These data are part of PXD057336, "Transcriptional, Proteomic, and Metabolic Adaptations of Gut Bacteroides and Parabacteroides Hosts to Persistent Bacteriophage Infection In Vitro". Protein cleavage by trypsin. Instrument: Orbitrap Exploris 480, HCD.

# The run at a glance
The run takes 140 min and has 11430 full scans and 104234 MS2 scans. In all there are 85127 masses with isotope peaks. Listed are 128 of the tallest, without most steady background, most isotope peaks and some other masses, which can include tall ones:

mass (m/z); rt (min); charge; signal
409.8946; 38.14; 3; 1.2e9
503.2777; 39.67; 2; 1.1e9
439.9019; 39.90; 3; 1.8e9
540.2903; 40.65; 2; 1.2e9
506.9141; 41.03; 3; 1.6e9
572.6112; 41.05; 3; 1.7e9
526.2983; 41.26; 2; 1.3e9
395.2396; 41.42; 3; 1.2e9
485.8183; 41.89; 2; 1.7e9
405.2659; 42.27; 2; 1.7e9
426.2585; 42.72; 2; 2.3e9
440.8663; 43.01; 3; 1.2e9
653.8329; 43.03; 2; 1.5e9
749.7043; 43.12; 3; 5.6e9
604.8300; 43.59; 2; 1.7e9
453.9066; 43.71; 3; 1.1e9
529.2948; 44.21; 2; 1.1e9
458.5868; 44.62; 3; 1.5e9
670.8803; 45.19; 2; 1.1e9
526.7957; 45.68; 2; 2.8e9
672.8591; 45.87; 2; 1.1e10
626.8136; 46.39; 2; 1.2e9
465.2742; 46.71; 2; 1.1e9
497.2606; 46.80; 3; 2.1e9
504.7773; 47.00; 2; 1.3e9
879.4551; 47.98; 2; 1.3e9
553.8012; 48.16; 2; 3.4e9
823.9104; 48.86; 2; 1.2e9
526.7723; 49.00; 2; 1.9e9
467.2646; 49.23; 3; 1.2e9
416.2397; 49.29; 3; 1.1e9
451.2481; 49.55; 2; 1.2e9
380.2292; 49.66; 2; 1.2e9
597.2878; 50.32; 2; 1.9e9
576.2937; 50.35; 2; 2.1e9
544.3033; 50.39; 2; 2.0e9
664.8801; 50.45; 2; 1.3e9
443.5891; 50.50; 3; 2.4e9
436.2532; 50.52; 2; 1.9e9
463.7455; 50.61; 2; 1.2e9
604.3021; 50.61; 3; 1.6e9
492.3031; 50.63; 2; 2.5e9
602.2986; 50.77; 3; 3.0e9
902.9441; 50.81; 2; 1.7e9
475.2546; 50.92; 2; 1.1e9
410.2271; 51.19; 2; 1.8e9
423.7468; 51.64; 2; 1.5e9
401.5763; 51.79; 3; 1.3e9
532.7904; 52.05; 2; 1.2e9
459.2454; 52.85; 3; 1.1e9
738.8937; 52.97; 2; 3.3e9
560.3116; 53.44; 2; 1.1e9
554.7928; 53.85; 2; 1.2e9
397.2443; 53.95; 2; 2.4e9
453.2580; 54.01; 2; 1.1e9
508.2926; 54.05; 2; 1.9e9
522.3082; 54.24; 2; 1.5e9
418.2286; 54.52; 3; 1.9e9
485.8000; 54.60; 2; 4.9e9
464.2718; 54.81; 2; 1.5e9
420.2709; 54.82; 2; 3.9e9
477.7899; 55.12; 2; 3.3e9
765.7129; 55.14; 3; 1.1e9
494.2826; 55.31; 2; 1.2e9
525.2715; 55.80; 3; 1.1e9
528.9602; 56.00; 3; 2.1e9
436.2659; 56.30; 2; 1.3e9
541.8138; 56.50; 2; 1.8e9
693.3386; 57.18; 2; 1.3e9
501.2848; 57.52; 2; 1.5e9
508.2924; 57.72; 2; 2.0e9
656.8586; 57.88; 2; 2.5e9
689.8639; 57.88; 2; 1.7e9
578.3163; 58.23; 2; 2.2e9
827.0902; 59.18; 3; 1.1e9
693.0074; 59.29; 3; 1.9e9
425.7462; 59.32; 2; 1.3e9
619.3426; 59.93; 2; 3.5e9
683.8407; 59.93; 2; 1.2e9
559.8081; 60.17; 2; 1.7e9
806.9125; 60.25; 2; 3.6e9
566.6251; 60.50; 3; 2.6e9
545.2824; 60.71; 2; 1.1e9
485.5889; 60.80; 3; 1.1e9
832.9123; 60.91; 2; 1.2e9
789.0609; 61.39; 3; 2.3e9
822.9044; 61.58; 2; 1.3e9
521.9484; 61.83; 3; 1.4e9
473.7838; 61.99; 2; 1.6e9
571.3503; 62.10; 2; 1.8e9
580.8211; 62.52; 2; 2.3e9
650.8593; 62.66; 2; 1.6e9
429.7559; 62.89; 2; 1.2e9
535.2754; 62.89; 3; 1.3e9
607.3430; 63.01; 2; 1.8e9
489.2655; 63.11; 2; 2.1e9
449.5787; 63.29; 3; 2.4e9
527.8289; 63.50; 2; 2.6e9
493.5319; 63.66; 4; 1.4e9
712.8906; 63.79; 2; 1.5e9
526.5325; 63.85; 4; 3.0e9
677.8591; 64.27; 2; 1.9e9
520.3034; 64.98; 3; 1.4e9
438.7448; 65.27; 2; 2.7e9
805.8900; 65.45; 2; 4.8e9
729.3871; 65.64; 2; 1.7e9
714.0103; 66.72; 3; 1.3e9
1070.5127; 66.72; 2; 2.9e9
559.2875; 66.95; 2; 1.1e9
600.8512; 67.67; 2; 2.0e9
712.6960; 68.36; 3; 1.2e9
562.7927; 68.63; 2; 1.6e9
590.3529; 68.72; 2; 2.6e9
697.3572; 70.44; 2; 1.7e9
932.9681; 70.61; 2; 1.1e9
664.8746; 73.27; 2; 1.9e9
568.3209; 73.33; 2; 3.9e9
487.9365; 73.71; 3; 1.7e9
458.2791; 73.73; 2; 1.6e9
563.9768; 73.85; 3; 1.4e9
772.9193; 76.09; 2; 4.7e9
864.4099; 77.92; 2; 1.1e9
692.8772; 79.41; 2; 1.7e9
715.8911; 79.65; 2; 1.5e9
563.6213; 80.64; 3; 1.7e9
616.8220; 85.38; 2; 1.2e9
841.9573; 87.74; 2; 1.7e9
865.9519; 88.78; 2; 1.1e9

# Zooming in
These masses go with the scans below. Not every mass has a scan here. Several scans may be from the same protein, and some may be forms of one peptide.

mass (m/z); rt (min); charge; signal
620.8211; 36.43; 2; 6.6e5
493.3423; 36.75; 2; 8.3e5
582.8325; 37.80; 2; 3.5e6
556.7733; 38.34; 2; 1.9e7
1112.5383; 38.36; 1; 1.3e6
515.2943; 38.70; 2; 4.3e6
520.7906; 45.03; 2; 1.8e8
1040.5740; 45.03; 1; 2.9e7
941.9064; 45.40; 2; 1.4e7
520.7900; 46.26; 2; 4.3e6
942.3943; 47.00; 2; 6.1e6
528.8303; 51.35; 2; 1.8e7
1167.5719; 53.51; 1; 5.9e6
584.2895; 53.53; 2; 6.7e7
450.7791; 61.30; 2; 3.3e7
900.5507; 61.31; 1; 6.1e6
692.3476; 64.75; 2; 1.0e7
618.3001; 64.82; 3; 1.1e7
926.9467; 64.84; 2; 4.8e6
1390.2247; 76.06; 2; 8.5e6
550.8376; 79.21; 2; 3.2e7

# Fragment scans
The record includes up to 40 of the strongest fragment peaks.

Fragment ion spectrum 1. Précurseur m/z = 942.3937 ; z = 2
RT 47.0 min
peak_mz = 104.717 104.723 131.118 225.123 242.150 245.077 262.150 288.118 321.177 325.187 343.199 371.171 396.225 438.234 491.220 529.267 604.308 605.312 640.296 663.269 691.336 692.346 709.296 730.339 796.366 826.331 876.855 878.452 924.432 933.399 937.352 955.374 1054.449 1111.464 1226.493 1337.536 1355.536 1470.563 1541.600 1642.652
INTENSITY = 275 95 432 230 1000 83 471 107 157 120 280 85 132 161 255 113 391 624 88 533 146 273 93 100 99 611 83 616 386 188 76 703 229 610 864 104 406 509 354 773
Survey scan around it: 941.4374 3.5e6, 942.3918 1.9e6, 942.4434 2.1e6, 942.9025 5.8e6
Call: LQTADEN[Deamidated]GVEYGDNDSR
Probability: 0.99
Other possibilities: n/a
Protein: starch synthase (DWX27_15085, A0AAQ0RS80, Bacteroides intestinalis)
Fragment ions:
* 262.15 = y2
* 491.22 = y4
* 663.27 = y6
* 826.33 = y7
* 955.37 = y8
* 1054.45 = y9
* 1111.46 = y10
* 1226.49 = y11
* 1355.54 = y12
* 1470.56 = y13
* 1541.60 = y14
* 1642.65 = y15
* 242.15 = b2
* 343.20 = b3
* 529.27 = b5
* 1337.54 = y12-H2O
* 876.86 = y16-H2O++
* 225.12 = b2-NH3
* 325.19 = b3-H2O
* 396.23 = b4-H2O
* 640.30 = b6-H2O
* 933.40 = precursor-H2O++
* 245.08 = int DE
* 288.12 = int TAD

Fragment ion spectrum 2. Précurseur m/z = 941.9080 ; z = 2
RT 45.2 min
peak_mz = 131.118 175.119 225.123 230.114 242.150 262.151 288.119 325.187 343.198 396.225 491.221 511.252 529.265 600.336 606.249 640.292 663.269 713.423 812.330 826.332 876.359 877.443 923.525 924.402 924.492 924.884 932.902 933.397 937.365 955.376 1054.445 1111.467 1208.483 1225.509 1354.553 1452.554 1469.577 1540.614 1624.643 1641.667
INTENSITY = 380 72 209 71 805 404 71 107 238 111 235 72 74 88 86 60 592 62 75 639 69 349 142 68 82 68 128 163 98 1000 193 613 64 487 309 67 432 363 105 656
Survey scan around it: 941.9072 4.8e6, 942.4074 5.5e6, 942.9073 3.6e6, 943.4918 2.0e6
Compared with scan 1, this peptide measures about 0.97 Da lighter. Shared peaks include scan 1's b5, y2, y4, y6, y7, y8, y9 and y10. Shifted by that mass: that scan's y11 to 1225.51, y12 to 1354.55, y13 to 1469.58, y14 to 1540.61, y15 to 1641.67.
Call: LQTADENGVEYGDNDSR
Probability: 0.99
Other possibilities: n/a
Protein: starch synthase (DWX27_15085, A0AAQ0RS80, Bacteroides intestinalis)
Fragment ions:
* 175.12 = y1
* 262.15 = y2
* 491.22 = y4
* 606.25 = y5
* 663.27 = y6
* 826.33 = y7
* 955.38 = y8
* 1054.45 = y9
* 1111.47 = y10
* 1225.51 = y11
* 1354.55 = y12
* 1469.58 = y13
* 1540.61 = y14
* 1641.67 = y15
* 242.15 = b2
* 343.20 = b3
* 529.27 = b5
* 937.37 = y8-H2O
* 1208.48 = y11-NH3
* 1452.55 = y13-NH3
* 1624.64 = y15-NH3
* 876.36 = y16-H2O++
* 225.12 = b2-NH3
* 325.19 = b3-H2O
* 396.23 = b4-H2O
* 511.25 = b5-H2O
* 640.29 = b6-H2O
* 932.90 = precursor-H2O++
* 933.40 = precursor-NH3++
* 230.11 = int QT
* 288.12 = int TAD

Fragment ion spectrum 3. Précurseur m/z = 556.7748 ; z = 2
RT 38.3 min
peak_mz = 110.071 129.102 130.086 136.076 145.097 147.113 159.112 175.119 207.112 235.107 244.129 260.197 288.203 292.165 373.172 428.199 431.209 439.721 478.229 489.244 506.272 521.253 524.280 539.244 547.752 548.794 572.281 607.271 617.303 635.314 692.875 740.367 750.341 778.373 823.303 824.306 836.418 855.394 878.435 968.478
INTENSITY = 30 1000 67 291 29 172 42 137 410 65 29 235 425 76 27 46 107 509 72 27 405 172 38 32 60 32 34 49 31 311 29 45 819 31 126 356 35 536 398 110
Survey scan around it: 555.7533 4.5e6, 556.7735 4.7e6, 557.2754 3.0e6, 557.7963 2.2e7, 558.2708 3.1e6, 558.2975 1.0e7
Call: AYKDEPSFR
Probability: 0.99
Other possibilities: n/a
Protein: starch synthase (DWX27_15085, A0AAQ0RS80, Bacteroides intestinalis)
Fragment ions:
* 175.12 = y1
* 506.27 = y4
* 635.31 = y5
* 750.34 = y6
* 878.44 = y7
* 439.72 = y7++
* 521.25 = y8++
* 235.11 = b2
* 478.23 = b4
* 607.27 = b5
* 489.24 = y4-NH3
* 617.30 = y5-H2O
* 431.21 = y7-NH3++
* 207.11 = a2
* 244.13 = int KD
* 292.17 = int YK
* 373.17 = int KDE
* 136.08 = immonium Y

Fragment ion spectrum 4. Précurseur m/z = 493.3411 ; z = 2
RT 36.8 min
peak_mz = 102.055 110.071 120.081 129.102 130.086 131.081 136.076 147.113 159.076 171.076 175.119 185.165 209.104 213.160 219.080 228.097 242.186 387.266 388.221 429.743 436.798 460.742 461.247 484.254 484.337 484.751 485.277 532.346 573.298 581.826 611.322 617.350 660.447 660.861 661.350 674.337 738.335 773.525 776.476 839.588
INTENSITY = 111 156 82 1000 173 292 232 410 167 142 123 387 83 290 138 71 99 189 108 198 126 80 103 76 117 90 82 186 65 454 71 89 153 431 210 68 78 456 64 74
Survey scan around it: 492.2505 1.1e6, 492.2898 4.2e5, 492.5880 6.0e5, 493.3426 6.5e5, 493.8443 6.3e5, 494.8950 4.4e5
Call: LVLKGVTKK
Probability: 0.99
Other possibilities: n/a
Protein: starch synthase (DWX27_15085, A0AAQ0RS80, Bacteroides intestinalis)
Fragment ions:
* 147.11 = y1
* 532.35 = y5
* 660.45 = y6
* 773.53 = y7
* 387.27 = y7++
* 436.80 = y8++
* 213.16 = b2
* 129.10 = y1-H2O
* 130.09 = y1-NH3
* 185.17 = a2
* 484.34 = precursor-H2O++

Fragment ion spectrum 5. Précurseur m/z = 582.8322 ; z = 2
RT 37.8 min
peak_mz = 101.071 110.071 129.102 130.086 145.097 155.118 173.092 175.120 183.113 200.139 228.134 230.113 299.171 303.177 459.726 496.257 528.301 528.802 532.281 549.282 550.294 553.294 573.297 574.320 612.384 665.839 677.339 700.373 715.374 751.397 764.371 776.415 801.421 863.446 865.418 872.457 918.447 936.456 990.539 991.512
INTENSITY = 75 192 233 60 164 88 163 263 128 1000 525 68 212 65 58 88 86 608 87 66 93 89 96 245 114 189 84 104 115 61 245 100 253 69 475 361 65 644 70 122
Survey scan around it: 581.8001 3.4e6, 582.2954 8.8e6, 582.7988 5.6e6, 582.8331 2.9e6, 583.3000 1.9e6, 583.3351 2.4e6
Call: RNQLHEVIR
Probability: 0.40
Other possibilities: n/a
Protein: starch synthase (DWX27_15085, A0AAQ0RS80, Bacteroides intestinalis), if the peptide is right
Fragment ions:
* 175.12 = y1
* 990.54 = b8
* 574.32 = precursor-NH3++
* 101.07 = immonium Q
* 110.07 = immonium H
Apparently also in the isolation window: NLATSQM[Oxidation]VQR, 2+, precursor 582.30. Ions: b2 228.13, b3 299.17, y2 303.18, y4 549.28, y5 677.34, y6 764.37, y7 865.42, y8 936.46

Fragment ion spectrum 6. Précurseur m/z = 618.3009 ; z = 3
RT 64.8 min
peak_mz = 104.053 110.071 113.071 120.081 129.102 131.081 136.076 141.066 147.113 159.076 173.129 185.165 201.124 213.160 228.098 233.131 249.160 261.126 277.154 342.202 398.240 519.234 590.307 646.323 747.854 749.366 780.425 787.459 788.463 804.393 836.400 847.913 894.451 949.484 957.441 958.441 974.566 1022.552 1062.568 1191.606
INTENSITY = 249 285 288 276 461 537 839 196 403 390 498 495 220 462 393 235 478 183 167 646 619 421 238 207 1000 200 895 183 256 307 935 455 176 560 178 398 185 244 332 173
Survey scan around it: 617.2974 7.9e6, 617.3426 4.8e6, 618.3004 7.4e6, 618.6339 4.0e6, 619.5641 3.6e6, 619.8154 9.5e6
Call: GTSLGDMELLSEEDKTK
Probability: 0.99
Other possibilities: n/a
Protein: Helix-turn-helix domain-containing protein (DWX27_18510, A0A412P3X9, Bacteroides intestinalis)
Fragment ions:
* 147.11 = y1
* 749.37 = y6
* 836.40 = y7
* 949.48 = y8
* 1062.57 = y9
* 1191.61 = y10
* 747.85 = y13++
* 804.39 = y14++
* 847.91 = y15++
* 159.08 = b2
* 129.10 = y1-H2O
* 141.07 = b2-H2O
* 228.10 = b3-H2O
* 131.08 = a2
* 104.05 = immonium M

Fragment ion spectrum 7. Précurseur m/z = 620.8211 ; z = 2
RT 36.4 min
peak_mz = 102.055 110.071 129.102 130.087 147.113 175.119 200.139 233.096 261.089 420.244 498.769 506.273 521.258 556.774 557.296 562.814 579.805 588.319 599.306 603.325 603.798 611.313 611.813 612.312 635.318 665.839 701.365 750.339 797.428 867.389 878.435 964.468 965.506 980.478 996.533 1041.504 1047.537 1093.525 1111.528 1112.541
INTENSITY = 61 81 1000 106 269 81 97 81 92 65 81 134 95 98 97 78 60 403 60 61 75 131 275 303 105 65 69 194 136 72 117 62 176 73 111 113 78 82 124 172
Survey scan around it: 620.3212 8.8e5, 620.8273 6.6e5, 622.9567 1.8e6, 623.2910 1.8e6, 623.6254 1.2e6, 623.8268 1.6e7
Relative to scan 3, the neutral mass is about 128.09 Da heavier. Shared peaks include scan 3's y1, y4, y5, y6, y7 and y8++.
Call: KAYKDEPSFR
Probability: 0.99
Other possibilities: n/a
Protein: starch synthase (DWX27_15085, A0AAQ0RS80, Bacteroides intestinalis)
Fragment ions:
* 175.12 = y1
* 506.27 = y4
* 635.32 = y5
* 750.34 = y6
* 878.44 = y7
* 1041.50 = y8
* 521.26 = y8++
* 1112.54 = y9
* 556.77 = y9++
* 200.14 = b2
* 588.32 = b5-H2O
* 611.81 = precursor-H2O++
* 612.31 = precursor-NH3++
* 102.06 = immonium E

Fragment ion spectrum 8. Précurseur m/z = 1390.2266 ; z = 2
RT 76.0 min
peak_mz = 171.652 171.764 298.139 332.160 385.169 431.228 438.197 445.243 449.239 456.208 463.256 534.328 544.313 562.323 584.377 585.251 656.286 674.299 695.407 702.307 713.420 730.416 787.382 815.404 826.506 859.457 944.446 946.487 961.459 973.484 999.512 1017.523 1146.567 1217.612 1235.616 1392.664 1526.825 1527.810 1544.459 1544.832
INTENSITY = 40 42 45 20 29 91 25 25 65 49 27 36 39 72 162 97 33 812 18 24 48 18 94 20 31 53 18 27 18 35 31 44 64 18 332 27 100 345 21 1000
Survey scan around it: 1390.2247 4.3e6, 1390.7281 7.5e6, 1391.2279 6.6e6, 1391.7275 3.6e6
Call: not identified

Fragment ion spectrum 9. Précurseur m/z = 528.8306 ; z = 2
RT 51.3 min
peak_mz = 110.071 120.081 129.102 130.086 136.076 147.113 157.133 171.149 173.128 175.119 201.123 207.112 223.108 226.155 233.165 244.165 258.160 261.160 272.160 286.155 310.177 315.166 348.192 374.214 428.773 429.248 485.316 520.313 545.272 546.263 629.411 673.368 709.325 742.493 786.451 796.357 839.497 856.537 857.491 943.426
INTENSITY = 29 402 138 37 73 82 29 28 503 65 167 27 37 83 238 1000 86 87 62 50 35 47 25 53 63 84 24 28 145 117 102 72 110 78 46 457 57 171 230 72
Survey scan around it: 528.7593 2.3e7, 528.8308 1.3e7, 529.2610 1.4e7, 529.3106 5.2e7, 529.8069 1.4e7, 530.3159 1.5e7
Call: SLNLNIVKR
Probability: 0.95
Other possibilities: n/a
Protein: Helix-turn-helix domain-containing protein (DWX27_18510, A0A412P3X9, Bacteroides intestinalis)
Fragment ions:
* 175.12 = y1
* 629.41 = y5
* 742.49 = y6
* 856.54 = y7
* 428.77 = y7++
* 485.32 = y8++
* 201.12 = b2
* 315.17 = b3
* 173.13 = a2
* 520.31 = precursor-NH3++
Apparently also in the isolation window: LFSYGDAQR, 2+, precursor 528.76. Ions: b2 261.16, b3 348.19, y3 374.21, y5 546.26, y6 709.33, y7 796.36, y8 943.43

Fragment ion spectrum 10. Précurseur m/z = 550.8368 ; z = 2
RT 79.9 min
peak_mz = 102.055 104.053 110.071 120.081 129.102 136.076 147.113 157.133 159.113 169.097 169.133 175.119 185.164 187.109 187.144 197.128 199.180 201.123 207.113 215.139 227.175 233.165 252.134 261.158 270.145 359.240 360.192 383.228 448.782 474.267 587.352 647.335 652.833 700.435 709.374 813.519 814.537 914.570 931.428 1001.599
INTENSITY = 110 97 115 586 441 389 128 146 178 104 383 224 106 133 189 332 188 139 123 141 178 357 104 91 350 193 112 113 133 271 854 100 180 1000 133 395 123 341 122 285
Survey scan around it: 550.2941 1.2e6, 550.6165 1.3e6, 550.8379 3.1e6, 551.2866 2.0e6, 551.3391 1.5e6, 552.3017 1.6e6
Call: VSTLIIDAIR
Probability: 0.99
Other possibilities: n/a
Protein: Helix-turn-helix domain-containing protein (DWX27_18510, A0A412P3X9, Bacteroides intestinalis)
Fragment ions:
* 175.12 = y1
* 359.24 = y3
* 474.27 = y4
* 587.35 = y5
* 700.44 = y6
* 813.52 = y7
* 914.57 = y8
* 1001.60 = y9
* 187.11 = b2
* 448.78 = y8-H2O++
* 169.10 = b2-H2O
* 270.15 = b3-H2O
* 383.23 = b4-H2O
* 159.11 = a2
* 187.14 = int TL-CO
* 197.13 = int TL-H2O
* 199.18 = int LI-CO
* 215.14 = int TL
* 227.18 = int LI

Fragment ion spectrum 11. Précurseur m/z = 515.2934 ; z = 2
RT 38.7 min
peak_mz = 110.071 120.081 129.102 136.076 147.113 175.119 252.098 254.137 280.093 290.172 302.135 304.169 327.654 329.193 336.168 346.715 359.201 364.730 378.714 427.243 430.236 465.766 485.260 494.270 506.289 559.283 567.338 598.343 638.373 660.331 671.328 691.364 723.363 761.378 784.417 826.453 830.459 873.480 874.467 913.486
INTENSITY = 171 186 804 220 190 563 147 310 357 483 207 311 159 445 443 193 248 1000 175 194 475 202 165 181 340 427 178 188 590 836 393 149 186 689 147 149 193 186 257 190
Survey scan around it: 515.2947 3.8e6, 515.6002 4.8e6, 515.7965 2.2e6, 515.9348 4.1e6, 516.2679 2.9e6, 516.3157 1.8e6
Call: VSDILNGRR
Probability: 0.90
Other possibilities: n/a
Protein: Helix-turn-helix domain-containing protein (DWX27_18510, A0A412P3X9, Bacteroides intestinalis)
Fragment ions:
* 175.12 = y1
* 364.73 = y6++
* 465.77 = y8++
* 302.14 = b3
* 485.26 = y4-NH3
* 598.34 = y5-NH3
* 826.45 = y7-NH3
* 913.49 = y8-NH3
* 506.29 = precursor-H2O++
Apparently also in the isolation window: VGRNPM[Oxidation]ITTEAPSR, 3+, precursor 515.60. Ions: y3 359.20, b4 427.24, y5 559.28, y6 660.33, b6 671.33, y7 761.38, b7 784.42, y8 874.47

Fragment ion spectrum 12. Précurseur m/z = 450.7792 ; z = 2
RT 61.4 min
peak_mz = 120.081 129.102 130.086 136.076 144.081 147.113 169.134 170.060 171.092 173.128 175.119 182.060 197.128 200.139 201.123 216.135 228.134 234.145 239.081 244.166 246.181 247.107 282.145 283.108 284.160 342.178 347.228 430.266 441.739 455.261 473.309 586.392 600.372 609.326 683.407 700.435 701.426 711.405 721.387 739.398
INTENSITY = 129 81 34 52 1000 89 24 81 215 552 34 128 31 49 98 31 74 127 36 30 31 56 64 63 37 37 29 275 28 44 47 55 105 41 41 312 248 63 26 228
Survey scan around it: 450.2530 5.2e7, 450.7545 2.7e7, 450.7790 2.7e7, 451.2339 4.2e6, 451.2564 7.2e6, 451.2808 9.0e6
Compared with scan 9, this peptide measures about 156.10 Da lighter. Recurring here: scan 9's b2. Shifted by that mass: that scan's y5 to 473.31 (y4 here), y6 to 586.39 (y5 here), y7 to 700.44 (y6 here).
Call: SLNLNIVK
Probability: 0.99
Other possibilities: n/a
Protein: Helix-turn-helix domain-containing protein (DWX27_18510, A0A412P3X9, Bacteroides intestinalis)
Fragment ions:
* 147.11 = y1
* 246.18 = y2
* 473.31 = y4
* 586.39 = y5
* 700.44 = y6
* 201.12 = b2
* 129.10 = y1-H2O
* 130.09 = y1-NH3
* 683.41 = y6-NH3
* 173.13 = a2
* 342.18 = int NLN
* 455.26 = int LNLN

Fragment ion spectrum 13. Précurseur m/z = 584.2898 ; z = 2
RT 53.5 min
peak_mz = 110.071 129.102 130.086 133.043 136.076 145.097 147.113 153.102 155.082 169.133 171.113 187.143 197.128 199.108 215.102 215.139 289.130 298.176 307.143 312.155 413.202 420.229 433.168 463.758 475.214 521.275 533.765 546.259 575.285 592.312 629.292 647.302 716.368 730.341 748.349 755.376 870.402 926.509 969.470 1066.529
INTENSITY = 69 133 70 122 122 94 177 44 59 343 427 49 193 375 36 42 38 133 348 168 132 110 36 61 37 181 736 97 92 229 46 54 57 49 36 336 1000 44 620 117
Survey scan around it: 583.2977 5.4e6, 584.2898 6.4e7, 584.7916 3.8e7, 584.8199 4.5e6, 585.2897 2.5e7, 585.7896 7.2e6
Call: TPVDYATLC[Carbamidomethyl]K
Probability: 0.99
Other possibilities: n/a
Protein: starch synthase (DWX27_15085, A0AAQ0RS80, Bacteroides intestinalis)
Fragment ions:
* 147.11 = y1
* 307.14 = y2
* 420.23 = y3
* 521.28 = y4
* 592.31 = y5
* 755.38 = y6
* 870.40 = y7
* 969.47 = y8
* 1066.53 = y9
* 533.77 = y9++
* 199.11 = b2
* 298.18 = b3
* 413.20 = b4
* 647.30 = b6
* 748.35 = b7
* 129.10 = y1-H2O
* 130.09 = y1-NH3
* 289.13 = y2-H2O
* 629.29 = b6-H2O
* 730.34 = b7-H2O
* 171.11 = a2
* 575.29 = precursor-H2O++
* 169.13 = int PV-CO
* 187.14 = int TL-CO
* 197.13 = int PV
* 215.10 = int VD
* 215.14 = int TL
* 312.16 = int PVD
* 546.26 = int PVDYA
* 133.04 = immonium C(cam)
* 136.08 = immonium Y

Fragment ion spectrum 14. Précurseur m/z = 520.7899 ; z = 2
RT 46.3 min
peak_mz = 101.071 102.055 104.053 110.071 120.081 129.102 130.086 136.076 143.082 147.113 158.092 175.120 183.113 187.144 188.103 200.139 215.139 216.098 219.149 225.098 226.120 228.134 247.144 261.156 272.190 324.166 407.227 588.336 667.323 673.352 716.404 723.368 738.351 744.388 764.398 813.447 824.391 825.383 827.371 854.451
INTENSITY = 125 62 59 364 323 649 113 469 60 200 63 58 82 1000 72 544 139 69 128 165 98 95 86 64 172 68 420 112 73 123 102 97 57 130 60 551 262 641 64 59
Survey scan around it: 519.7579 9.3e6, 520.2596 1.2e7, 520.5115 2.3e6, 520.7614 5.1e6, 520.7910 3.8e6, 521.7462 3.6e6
Call: NLPQAIQEK
Probability: 0.99
Other possibilities: n/a
Protein: starch synthase (DWX27_15085, A0AAQ0RS80, Bacteroides intestinalis)
Fragment ions:
* 147.11 = y1
* 588.34 = y5
* 813.45 = y7
* 407.23 = y7++
* 228.13 = b2
* 129.10 = y1-H2O
* 130.09 = y1-NH3
* 200.14 = a2
* 101.07 = immonium Q
* 102.06 = immonium E

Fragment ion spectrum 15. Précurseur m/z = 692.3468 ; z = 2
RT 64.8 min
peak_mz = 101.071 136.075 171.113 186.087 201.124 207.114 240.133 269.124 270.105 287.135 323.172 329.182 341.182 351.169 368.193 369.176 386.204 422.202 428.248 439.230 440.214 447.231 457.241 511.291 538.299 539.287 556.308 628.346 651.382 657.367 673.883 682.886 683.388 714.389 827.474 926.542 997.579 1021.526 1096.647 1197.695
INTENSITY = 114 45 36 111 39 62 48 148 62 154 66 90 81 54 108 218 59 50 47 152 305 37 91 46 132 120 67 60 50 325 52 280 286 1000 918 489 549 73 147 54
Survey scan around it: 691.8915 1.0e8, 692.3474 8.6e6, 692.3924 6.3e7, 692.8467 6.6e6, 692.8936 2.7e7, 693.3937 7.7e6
Call: AYQAEMESIITK
Probability: 0.60
Other possibilities: n/a
Protein: Helix-turn-helix domain-containing protein (DWX27_18510, A0A412P3X9, Bacteroides intestinalis), if the peptide is right
Fragment ions:
* 1021.53 = y9
* 207.11 = a2
* 101.07 = immonium Q
* 136.08 = immonium Y
Apparently also in the isolation window: QGTVAVIGPLGNTR, 2+, precursor 691.89. Ions: b2 186.09, b3 287.14, b4 386.20, y4 447.23, b5 457.24, b6 556.31, y6 657.37, y7 714.39, y8 827.47, y9 926.54, y10 997.58, y11 1096.65, y12 1197.70

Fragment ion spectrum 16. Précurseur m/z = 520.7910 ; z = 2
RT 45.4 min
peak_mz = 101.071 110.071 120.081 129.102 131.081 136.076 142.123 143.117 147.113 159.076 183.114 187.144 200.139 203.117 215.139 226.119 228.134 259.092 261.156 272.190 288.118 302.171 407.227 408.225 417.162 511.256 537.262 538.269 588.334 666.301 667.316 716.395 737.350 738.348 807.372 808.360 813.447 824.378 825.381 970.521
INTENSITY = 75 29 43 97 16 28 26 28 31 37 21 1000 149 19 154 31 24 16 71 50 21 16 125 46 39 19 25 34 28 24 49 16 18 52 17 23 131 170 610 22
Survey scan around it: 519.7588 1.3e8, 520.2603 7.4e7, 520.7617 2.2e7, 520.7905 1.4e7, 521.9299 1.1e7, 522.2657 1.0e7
The same precursor as scan 14. Shared peaks include that scan's b2, y1, y5, y7 and y7++.
Call: NLPQAIQEK
Probability: 0.90
Other possibilities: n/a
Protein: starch synthase (DWX27_15085, A0AAQ0RS80, Bacteroides intestinalis)
Fragment ions:
* 147.11 = y1
* 588.33 = y5
* 716.40 = y6
* 813.45 = y7
* 407.23 = y7++
* 228.13 = b2
* 129.10 = y1-H2O
* 200.14 = a2
* 101.07 = immonium Q
Apparently also in the isolation window: TISAEEFNK, 2+, precursor 519.76. Ions: b2 215.14, y2 261.16, b3 302.17, y3 408.23, y6 737.35, y7 824.38

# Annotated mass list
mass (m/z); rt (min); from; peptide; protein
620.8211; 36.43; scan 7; KAYKDEPSFR; starch synthase (A0AAQ0RS80)
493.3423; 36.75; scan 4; LVLKGVTKK; starch synthase (A0AAQ0RS80)
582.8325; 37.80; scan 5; RNQLHEVIR (only a guess); starch synthase (A0AAQ0RS80), if the peptide is right
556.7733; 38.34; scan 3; AYKDEPSFR; starch synthase (A0AAQ0RS80)
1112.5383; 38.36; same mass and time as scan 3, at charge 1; AYKDEPSFR; starch synthase (A0AAQ0RS80)
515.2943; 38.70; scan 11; VSDILNGRR; Helix-turn-helix domain-containing protein (A0A412P3X9)
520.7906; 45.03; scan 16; NLPQAIQEK; starch synthase (A0AAQ0RS80)
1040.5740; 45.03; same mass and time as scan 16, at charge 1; NLPQAIQEK; starch synthase (A0AAQ0RS80)
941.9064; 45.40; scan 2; LQTADENGVEYGDNDSR; starch synthase (A0AAQ0RS80)
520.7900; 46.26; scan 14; NLPQAIQEK; starch synthase (A0AAQ0RS80)
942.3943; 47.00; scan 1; LQTADEN[Deamidated]GVEYGDNDSR; starch synthase (A0AAQ0RS80)
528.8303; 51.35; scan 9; SLNLNIVKR; Helix-turn-helix domain-containing protein (A0A412P3X9)
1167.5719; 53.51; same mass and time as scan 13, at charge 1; TPVDYATLC[Carbamidomethyl]K; starch synthase (A0AAQ0RS80)
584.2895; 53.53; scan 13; TPVDYATLC[Carbamidomethyl]K; starch synthase (A0AAQ0RS80)
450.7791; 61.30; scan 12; SLNLNIVK; Helix-turn-helix domain-containing protein (A0A412P3X9)
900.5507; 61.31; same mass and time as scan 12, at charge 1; SLNLNIVK; Helix-turn-helix domain-containing protein (A0A412P3X9)
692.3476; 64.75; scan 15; AYQAEMESIITK (uncertain); Helix-turn-helix domain-containing protein (A0A412P3X9), if the peptide is right
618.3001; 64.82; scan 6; GTSLGDMELLSEEDKTK; Helix-turn-helix domain-containing protein (A0A412P3X9)
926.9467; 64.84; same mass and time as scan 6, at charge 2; GTSLGDMELLSEEDKTK; Helix-turn-helix domain-containing protein (A0A412P3X9)
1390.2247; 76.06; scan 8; unassigned; -
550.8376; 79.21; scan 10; VSTLIIDAIR; Helix-turn-helix domain-containing protein (A0A412P3X9)

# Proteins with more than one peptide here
- Scans 1, 2, 3, 4, 7, 13, 14 and 16: 6 peptides of starch synthase (DWX27_15085, A0AAQ0RS80, Bacteroides intestinalis). These scans cover residues 29-37, 105-121, 159-168, 193-201 and 208-217 of its 274 residues. Scan 5 may belong here too.
- Scans 6, 9, 10, 11 and 12: 5 peptides of Helix-turn-helix domain-containing protein (DWX27_18510, A0A412P3X9, Bacteroides intestinalis). These scans cover residues 23-39, 61-70 and 94-111 of its 128 residues. Scan 15 may belong here too.